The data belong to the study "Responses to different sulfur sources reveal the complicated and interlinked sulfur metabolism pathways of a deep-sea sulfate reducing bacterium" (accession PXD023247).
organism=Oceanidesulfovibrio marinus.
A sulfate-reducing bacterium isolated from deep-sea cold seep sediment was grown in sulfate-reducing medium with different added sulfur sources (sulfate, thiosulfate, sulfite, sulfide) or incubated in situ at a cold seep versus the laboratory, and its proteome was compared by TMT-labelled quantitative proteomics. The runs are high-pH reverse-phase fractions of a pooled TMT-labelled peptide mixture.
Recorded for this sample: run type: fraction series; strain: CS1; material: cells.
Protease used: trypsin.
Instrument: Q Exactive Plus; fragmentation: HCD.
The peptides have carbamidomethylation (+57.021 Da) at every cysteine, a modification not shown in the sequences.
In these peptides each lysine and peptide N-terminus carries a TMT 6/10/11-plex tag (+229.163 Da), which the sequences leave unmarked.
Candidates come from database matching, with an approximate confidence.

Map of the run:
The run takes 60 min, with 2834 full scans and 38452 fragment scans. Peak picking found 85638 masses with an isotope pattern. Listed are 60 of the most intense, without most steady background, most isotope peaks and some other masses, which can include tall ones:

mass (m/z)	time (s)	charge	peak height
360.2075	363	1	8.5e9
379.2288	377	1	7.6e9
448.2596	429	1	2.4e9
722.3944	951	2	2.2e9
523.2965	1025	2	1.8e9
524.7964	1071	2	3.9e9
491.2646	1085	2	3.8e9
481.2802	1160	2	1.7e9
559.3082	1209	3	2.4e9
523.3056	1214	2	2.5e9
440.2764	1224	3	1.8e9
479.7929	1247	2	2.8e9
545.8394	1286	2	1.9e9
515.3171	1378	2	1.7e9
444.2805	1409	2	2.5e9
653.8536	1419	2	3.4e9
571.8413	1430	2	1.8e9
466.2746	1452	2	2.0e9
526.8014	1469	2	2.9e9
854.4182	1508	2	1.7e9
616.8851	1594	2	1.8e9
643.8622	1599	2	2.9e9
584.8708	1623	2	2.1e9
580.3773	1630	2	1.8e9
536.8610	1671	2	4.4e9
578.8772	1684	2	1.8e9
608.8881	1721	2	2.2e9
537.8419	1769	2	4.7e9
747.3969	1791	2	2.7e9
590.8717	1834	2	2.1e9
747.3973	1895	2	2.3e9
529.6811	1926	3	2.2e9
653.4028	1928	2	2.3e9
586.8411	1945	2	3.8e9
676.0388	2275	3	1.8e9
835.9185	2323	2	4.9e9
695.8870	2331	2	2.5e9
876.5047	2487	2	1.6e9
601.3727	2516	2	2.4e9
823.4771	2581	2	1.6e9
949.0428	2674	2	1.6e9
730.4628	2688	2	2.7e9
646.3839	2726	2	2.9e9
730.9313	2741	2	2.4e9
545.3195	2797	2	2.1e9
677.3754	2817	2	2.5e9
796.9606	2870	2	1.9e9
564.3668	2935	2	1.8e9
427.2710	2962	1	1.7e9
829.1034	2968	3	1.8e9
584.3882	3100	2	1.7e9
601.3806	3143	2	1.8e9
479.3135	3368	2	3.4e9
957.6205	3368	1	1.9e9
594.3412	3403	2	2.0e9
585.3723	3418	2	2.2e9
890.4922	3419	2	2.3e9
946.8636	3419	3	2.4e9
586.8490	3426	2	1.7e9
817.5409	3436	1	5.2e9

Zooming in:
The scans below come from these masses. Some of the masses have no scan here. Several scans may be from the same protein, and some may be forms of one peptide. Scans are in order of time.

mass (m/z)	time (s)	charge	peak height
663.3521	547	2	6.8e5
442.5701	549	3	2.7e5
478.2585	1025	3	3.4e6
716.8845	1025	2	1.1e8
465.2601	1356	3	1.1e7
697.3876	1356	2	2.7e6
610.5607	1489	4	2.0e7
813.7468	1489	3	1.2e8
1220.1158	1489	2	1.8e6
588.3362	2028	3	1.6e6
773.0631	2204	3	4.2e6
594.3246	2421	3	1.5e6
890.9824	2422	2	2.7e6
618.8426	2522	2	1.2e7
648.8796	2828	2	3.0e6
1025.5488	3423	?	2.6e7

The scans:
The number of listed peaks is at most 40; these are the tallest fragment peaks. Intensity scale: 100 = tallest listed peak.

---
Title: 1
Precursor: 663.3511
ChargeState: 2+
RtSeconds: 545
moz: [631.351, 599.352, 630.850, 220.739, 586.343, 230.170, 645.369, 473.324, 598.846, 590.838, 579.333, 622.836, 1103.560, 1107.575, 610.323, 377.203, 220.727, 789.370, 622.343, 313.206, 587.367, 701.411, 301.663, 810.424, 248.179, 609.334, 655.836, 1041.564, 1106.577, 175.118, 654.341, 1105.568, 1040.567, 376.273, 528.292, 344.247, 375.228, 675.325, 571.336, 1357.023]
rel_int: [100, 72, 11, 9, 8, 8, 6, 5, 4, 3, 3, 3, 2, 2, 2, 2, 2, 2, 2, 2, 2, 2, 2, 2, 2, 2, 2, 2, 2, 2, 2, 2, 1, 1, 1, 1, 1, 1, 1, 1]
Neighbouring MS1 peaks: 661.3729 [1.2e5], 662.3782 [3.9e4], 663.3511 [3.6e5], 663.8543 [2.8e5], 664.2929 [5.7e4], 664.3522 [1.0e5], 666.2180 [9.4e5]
Peptide: M[+15.9949]M[+15.9949]TNNPK [0.90]
Protein: Riboflavin biosynthesis protein RibBA (ribBA, A0A6M4X8P4)
Annotation: 230.170 = intact tag, 376.273 = y1, 377.203 = b1, 473.324 = y2, 587.367 = y3, 631.351 = parent-CH4SO++, 654.341 = parent-H2O++, 675.325 = b4-CH4SO, 701.411 = y4, 789.370 = b5-CH4SO

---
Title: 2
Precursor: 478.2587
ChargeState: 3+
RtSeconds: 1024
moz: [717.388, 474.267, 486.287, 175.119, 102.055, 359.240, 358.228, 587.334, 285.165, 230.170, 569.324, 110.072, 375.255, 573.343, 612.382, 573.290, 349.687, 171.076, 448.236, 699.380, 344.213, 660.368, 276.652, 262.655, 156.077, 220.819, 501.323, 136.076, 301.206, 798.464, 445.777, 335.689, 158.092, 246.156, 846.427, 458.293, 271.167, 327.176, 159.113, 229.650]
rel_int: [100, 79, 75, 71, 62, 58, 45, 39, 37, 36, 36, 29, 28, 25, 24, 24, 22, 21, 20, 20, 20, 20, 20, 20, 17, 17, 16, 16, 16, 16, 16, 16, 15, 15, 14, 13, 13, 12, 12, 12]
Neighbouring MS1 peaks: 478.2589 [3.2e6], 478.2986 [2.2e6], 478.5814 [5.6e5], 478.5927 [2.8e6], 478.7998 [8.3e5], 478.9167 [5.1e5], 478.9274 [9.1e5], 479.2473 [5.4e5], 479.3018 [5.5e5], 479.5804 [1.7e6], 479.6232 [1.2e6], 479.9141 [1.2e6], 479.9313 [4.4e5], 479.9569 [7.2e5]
Peptide: AGQTEGSVDLAR [0.99]
Protein: Riboflavin biosynthesis protein RibBA (ribBA, A0A6M4X8P4)
Annotation: 102.055 = imm. E, 158.092 = y1-NH3, 175.119 = y1, 230.170 = intact tag, 246.156 = y2, 301.206 = b1, 358.228 = b2, 359.240 = y3, 458.293 = a3, 474.267 = y4, 486.287 = b3, 569.324 = b4-H2O, 587.334 = b4, 660.368 = y6, 699.380 = y7-H2O, 717.388 = y7, 846.427 = y8

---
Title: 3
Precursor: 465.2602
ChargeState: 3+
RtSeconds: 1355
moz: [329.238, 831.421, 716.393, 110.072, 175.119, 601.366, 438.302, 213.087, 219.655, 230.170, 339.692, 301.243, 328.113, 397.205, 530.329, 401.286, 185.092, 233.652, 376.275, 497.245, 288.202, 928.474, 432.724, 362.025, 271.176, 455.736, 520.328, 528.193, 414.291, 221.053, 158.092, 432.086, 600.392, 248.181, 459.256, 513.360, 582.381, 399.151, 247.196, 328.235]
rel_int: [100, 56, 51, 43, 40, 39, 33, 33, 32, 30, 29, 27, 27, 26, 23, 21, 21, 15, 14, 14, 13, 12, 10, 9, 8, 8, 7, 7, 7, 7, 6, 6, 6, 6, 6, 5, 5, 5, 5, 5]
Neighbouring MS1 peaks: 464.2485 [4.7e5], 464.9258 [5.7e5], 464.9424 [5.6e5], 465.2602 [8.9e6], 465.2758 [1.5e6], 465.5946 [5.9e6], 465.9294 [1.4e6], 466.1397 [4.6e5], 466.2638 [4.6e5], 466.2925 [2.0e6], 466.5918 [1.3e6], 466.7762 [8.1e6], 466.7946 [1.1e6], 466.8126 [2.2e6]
Peptide: VHPDDAEILR [0.99]
Protein: Flagellar assembly protein FliH (DQK91_21540, A0A6P1ZAL5)
Annotation: 110.072 = imm. H, 158.092 = y1-NH3, 175.119 = y1, 185.092 = int. PD-CO, 213.087 = int. PD, 230.170 = intact tag, 233.652 = b2++, 271.176 = y2-NH3, 288.202 = y2, 301.243 = a1, 328.113 = int. PDD, 329.238 = b1, 339.692 = b4++, 397.205 = b5++, 399.151 = int. PDDA, 401.286 = y3, 432.724 = b6++, 438.302 = a2, 455.736 = y8-H2O++, 459.256 = parent-H2O+++, 497.245 = b7++, 528.193 = int. PDDAE, 530.329 = y4, 601.366 = y5, 716.393 = y6, 831.421 = y7, 928.474 = y8

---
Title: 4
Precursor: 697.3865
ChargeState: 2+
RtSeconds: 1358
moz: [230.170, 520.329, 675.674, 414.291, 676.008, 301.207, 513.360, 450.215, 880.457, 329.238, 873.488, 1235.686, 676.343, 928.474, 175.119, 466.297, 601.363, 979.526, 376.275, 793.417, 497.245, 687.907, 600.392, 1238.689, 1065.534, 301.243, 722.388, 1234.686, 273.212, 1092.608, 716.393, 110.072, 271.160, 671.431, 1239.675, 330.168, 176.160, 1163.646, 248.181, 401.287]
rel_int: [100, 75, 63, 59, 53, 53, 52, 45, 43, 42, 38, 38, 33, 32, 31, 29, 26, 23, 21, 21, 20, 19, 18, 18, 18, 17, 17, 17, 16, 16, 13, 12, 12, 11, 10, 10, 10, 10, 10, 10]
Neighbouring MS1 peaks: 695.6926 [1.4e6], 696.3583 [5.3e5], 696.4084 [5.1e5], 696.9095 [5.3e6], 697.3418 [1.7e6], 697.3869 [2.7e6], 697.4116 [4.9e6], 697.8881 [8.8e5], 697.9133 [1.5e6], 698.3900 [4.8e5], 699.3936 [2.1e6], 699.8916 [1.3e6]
The same neutral mass as scan 3, at another charge and at about the same time. Recurring here: that scan's b1, b7++, y1, y3, y5, y6 and y8.
Peptide: VHPDDAEILR [0.99]
Protein: Flagellar assembly protein FliH (DQK91_21540, A0A6P1ZAL5)
Annotation: 110.072 = imm. H, 175.119 = y1, 230.170 = intact tag, 301.243 = a1, 329.238 = b1, 401.287 = y3, 466.297 = b2, 497.245 = b7++, 601.363 = y5, 716.393 = y6, 928.474 = y8, 1065.534 = y9
Likely also present: ALVSASDGSK (2+, m/z 696.91): 376.275 = y1, 414.291 = b2, 513.360 = b3, 520.329 = y3, 600.392 = b4, 671.431 = b5, 722.388 = y5, 873.488 = b7, 880.457 = y7, 979.526 = y8, 1092.608 = y9

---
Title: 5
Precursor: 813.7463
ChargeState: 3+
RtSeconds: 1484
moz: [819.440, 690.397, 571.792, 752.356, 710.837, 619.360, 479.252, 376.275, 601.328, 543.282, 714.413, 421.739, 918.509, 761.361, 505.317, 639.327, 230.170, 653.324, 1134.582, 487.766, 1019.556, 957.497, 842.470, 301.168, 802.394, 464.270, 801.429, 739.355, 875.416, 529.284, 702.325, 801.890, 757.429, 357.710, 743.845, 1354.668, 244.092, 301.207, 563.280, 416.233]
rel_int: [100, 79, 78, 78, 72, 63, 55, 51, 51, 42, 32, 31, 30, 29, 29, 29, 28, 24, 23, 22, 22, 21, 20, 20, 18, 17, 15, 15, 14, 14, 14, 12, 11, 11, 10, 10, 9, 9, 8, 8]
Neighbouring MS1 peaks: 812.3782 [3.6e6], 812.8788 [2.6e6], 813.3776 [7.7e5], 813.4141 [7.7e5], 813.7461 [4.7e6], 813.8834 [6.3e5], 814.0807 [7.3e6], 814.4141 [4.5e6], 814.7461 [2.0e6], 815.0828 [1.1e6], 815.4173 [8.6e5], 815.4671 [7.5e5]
Peptide: AYHLQDQGYDTVEANEK [0.99]
Protein: Riboflavin biosynthesis protein RibBA (ribBA, A0A6M4X8P4)
Annotation: 230.170 = intact tag, 244.092 = int. QD, 301.168 = b3++, 301.207 = b1, 357.710 = b4++, 376.275 = y1, 421.739 = b5++, 464.270 = b2, 479.252 = b6++, 505.317 = y2, 543.282 = b7++, 563.280 = b8-NH3++, 571.792 = b8++, 601.328 = b3, 619.360 = y3, 653.324 = b9++, 690.397 = y4, 702.325 = b10-NH3++, 710.837 = b10++, 714.413 = b4, 752.356 = b11-H2O++, 761.361 = b11++, 801.429 = y5-H2O, 801.890 = b12-H2O++, 802.394 = b12-H2O++ isotope, 819.440 = y5, 842.470 = b5, 875.416 = b13++, 918.509 = y6, 957.497 = b6, 1019.556 = y7, 1134.582 = y8, 1354.668 = y10

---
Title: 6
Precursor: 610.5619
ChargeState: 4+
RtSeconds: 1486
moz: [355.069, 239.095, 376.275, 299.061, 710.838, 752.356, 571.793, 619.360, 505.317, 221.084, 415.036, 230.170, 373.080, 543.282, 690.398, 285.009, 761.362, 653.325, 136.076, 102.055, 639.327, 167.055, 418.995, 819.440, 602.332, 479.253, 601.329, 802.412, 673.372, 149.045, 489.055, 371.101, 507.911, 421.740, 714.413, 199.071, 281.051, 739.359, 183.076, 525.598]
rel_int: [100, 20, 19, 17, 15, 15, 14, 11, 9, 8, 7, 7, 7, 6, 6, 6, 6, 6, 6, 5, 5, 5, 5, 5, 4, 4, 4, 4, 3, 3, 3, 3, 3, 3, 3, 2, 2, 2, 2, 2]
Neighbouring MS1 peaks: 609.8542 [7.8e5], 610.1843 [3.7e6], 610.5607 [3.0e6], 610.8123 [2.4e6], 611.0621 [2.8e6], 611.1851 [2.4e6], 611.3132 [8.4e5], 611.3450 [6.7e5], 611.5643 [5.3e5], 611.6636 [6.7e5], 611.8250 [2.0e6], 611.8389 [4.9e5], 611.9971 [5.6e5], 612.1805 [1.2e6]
Same neutral mass as scan 5, at another charge and at about the same time. The peaks in common include that scan's b9++, b10++, b11++, y1, y2, y3, y4 and y5.
Peptide: AYHLQDQGYDTVEANEK [0.99]
Protein: Riboflavin biosynthesis protein RibBA (ribBA, A0A6M4X8P4)
Annotation: 102.055 = imm. E, 136.076 = imm. Y, 230.170 = intact tag, 376.275 = y1, 421.740 = b5++, 479.253 = b6++, 505.317 = y2, 543.282 = b7++, 571.793 = b8++, 601.329 = b3, 602.332 = y3-NH3, 619.360 = y3, 653.325 = b9++, 673.372 = y4-NH3, 690.398 = y4, 710.838 = b10++, 714.413 = b4, 752.356 = b11-H2O++, 761.362 = b11++, 802.412 = y5-NH3, 819.440 = y5

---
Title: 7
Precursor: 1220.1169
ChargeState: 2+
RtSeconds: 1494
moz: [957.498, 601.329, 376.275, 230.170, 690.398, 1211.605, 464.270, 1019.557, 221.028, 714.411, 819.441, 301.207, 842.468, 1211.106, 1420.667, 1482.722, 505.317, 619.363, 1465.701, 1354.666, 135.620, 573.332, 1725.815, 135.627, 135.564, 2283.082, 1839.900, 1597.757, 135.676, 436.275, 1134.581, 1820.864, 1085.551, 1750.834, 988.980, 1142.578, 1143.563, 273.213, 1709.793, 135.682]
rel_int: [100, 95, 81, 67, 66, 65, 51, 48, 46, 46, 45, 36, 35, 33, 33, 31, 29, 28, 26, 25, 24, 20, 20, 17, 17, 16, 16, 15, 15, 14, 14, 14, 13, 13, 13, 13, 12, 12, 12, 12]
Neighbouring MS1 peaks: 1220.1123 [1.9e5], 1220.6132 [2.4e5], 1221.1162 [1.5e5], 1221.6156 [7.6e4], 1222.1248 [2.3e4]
Same neutral mass as scan 6, in a different charge state and at about the same time. Shared peaks include scan 6's b3, b4, y1, y2, y3, y4 and y5.
Peptide: AYHLQDQGYDTVEANEK [0.99]
Protein: Riboflavin biosynthesis protein RibBA (ribBA, A0A6M4X8P4)
Annotation: 230.170 = intact tag, 273.213 = a1, 301.207 = b1, 376.275 = y1, 436.275 = a2, 464.270 = b2, 505.317 = y2, 573.332 = a3, 601.329 = b3, 619.363 = y3, 690.398 = y4, 714.411 = b4, 819.441 = y5, 842.468 = b5, 957.498 = b6, 1019.557 = y7, 1085.551 = b7, 1134.581 = y8, 1142.578 = b8, 1211.106 = parent-H2O++, 1211.605 = parent-NH3++, 1354.666 = y10, 1420.667 = b10, 1465.701 = y11-NH3, 1482.722 = y11, 1597.757 = y12, 1725.815 = y13, 1820.864 = b14

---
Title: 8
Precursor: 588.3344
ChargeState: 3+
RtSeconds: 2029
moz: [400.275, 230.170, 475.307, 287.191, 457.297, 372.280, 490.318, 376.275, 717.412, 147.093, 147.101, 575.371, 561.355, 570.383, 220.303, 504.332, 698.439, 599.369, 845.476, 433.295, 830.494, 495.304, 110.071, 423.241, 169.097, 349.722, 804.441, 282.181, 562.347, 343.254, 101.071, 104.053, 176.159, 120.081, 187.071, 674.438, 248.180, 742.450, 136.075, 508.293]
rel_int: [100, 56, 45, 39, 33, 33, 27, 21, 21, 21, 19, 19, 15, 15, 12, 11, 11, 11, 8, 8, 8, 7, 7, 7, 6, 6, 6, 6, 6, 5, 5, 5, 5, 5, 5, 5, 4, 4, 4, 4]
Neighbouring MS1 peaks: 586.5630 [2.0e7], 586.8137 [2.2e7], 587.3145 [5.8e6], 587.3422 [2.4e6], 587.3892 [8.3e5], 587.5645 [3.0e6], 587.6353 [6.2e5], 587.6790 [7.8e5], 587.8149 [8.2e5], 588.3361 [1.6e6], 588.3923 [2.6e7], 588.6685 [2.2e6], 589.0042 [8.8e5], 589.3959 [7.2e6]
Peptide: no confident match

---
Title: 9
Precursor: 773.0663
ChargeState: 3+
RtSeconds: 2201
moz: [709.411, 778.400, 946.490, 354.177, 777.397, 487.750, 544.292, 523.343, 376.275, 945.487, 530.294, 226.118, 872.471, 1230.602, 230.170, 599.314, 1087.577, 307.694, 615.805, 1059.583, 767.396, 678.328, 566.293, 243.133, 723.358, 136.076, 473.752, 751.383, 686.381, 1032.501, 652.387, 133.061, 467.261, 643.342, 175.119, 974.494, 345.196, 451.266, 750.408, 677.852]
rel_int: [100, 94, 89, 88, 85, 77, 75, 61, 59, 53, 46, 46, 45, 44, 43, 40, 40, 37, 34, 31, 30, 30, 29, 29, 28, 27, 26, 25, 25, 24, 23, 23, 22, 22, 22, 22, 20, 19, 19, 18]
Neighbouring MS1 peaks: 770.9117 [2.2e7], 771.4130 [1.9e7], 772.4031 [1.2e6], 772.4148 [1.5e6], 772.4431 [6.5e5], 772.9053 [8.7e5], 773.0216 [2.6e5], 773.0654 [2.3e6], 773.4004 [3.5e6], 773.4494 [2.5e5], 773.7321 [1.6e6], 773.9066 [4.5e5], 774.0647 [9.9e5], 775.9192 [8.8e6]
Peptide: RIDEACLPTCYGEFK [0.99]
Protein: Riboflavin biosynthesis protein RibBA (ribBA, A0A6M4X8P4)
Annotation: 136.076 = imm. Y, 230.170 = intact tag, 307.694 = b3++, 376.275 = y1, 487.750 = b6++, 523.343 = y2, 544.292 = b7++, 615.805 = y8++, 643.342 = b9++, 652.387 = y3, 709.411 = y4, 723.358 = b10++, 872.471 = y5, 974.494 = b6, 1032.501 = y6, 1059.583 = a7, 1087.577 = b7, 1230.602 = y8
Likely also present: DGEFVPAPQQLN (2+, m/z 772.40): 133.061 = y1, 599.314 = y5, 678.328 = b4, 777.397 = b5, 945.487 = b7

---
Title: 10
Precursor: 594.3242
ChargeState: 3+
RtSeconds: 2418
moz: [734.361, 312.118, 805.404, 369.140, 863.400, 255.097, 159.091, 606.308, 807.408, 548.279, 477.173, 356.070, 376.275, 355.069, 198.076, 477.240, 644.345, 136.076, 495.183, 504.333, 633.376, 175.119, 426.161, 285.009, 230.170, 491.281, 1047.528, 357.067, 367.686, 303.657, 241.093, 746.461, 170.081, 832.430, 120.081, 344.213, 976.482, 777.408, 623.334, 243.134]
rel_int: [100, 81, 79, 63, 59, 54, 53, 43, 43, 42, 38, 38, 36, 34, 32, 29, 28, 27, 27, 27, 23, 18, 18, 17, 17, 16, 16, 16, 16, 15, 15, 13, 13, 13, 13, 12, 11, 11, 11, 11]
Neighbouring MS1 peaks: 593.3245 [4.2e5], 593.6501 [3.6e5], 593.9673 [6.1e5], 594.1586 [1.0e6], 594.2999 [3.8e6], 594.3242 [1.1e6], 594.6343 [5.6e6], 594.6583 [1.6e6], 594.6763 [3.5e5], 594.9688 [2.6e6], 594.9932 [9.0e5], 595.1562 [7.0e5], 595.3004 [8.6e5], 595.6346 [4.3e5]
Peptide: EDLGYPMLEQK [0.99]
Protein: Glycine--tRNA ligase alpha subunit (glyQ, A0ABX6ND82)
Annotation: 136.076 = imm. Y, 230.170 = intact tag, 376.275 = y1, 504.333 = y2, 633.376 = y3, 644.345 = b4, 746.461 = y4, 807.408 = b5
Likely also present: NFDQAIEWANSTR (3+, m/z 594.30): 175.119 = y1, 477.240 = y4, 491.281 = b2, 548.279 = y5, 606.308 = b3, 734.361 = b4, 805.404 = b5, 863.400 = y7, 976.482 = y8, 1047.528 = b7

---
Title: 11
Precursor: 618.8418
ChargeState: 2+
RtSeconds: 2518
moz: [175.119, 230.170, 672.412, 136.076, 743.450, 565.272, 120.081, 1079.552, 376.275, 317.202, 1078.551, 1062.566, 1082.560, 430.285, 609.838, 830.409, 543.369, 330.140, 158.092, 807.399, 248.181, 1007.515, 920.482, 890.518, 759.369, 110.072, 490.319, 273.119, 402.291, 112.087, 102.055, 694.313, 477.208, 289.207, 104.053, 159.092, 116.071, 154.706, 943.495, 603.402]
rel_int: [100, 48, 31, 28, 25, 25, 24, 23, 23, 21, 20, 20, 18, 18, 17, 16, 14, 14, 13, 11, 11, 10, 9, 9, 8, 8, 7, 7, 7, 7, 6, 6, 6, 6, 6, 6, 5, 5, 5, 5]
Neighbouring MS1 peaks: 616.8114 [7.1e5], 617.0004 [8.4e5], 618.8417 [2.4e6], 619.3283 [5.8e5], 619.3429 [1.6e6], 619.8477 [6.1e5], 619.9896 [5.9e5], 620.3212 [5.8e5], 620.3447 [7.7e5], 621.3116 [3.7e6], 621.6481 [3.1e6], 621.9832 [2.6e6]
Peptide: SILEAFGDR [0.99]
Protein: Flagellar assembly protein FliH (DQK91_21540, A0A6P1ZAL5)
Annotation: 102.055 = imm. E, 112.087 = imm. R-NH3, 120.081 = imm. F, 158.092 = y1-NH3, 175.119 = y1, 230.170 = intact tag, 273.119 = y2-NH3, 289.207 = a1, 317.202 = b1, 330.140 = y3-NH3, 402.291 = a2, 430.285 = b2, 477.208 = y4-NH3, 543.369 = b3, 565.272 = y5, 609.838 = parent-H2O++, 672.412 = b4, 694.313 = y6, 743.450 = b5, 807.399 = y7, 890.518 = b6, 920.482 = y8, 1062.566 = b8

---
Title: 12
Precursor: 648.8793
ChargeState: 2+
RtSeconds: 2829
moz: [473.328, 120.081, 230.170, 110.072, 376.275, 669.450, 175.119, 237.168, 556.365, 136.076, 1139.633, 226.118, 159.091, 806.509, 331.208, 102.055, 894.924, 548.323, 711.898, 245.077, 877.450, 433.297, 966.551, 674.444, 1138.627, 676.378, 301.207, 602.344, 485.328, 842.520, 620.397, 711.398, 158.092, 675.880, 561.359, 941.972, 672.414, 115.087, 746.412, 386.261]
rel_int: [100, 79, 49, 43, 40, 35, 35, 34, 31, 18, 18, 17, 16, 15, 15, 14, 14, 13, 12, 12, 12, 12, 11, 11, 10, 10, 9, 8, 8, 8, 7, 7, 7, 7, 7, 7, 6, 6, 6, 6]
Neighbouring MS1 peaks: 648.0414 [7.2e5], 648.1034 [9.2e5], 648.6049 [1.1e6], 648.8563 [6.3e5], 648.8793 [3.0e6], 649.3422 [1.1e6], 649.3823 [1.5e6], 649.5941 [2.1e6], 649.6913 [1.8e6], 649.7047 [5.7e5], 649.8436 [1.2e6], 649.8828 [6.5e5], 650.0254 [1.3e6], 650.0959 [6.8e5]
Peptide: AFLLYEVGR [0.99]
Protein: Uncharacterized protein (DQK91_14775, A0A6P1ZDL9)
Annotation: 102.055 = imm. E, 120.081 = imm. F, 136.076 = imm. Y, 158.092 = y1-NH3, 175.119 = y1, 230.170 = intact tag, 301.207 = b1, 331.208 = y3, 561.359 = b3, 674.444 = b4, 966.551 = b6

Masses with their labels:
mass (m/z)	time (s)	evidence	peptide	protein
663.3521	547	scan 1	M[+15.9949]M[+15.9949]TNNPK	ribBA
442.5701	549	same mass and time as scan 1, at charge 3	M[+15.9949]M[+15.9949]TNNPK	ribBA
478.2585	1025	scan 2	AGQTEGSVDLAR	ribBA
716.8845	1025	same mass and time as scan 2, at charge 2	AGQTEGSVDLAR	ribBA
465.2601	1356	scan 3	VHPDDAEILR	Flagellar assembly protein FliH (A0A6P1ZAL5)
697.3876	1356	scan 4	VHPDDAEILR	Flagellar assembly protein FliH (A0A6P1ZAL5)
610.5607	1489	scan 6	AYHLQDQGYDTVEANEK	ribBA
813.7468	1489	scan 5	AYHLQDQGYDTVEANEK	ribBA
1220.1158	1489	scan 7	AYHLQDQGYDTVEANEK	ribBA
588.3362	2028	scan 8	unassigned	-
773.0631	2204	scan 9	RIDEACLPTCYGEFK	ribBA
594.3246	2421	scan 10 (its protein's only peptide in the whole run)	EDLGYPMLEQK	glyQ (rests on one peptide)
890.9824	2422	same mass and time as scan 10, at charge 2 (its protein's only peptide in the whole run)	EDLGYPMLEQK	glyQ (rests on one peptide)
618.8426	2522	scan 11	SILEAFGDR	Flagellar assembly protein FliH (A0A6P1ZAL5)
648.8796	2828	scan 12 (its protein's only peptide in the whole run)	AFLLYEVGR	Uncharacterized protein (A0A6P1ZDL9) (rests on one peptide)
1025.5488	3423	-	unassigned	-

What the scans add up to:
- Scans 1, 2, 5, 6, 7 and 9: 4 peptides of Riboflavin biosynthesis protein RibBA (ribBA, A0A6M4X8P4). These scans cover residues 141-152, 209-223, 308-324 and 351-357 of its 413 residues.
- Scans 3, 4 and 11: 2 peptides of Flagellar assembly protein FliH (DQK91_21540, A0A6P1ZAL5). These scans cover residues 172-190 of its 328 residues.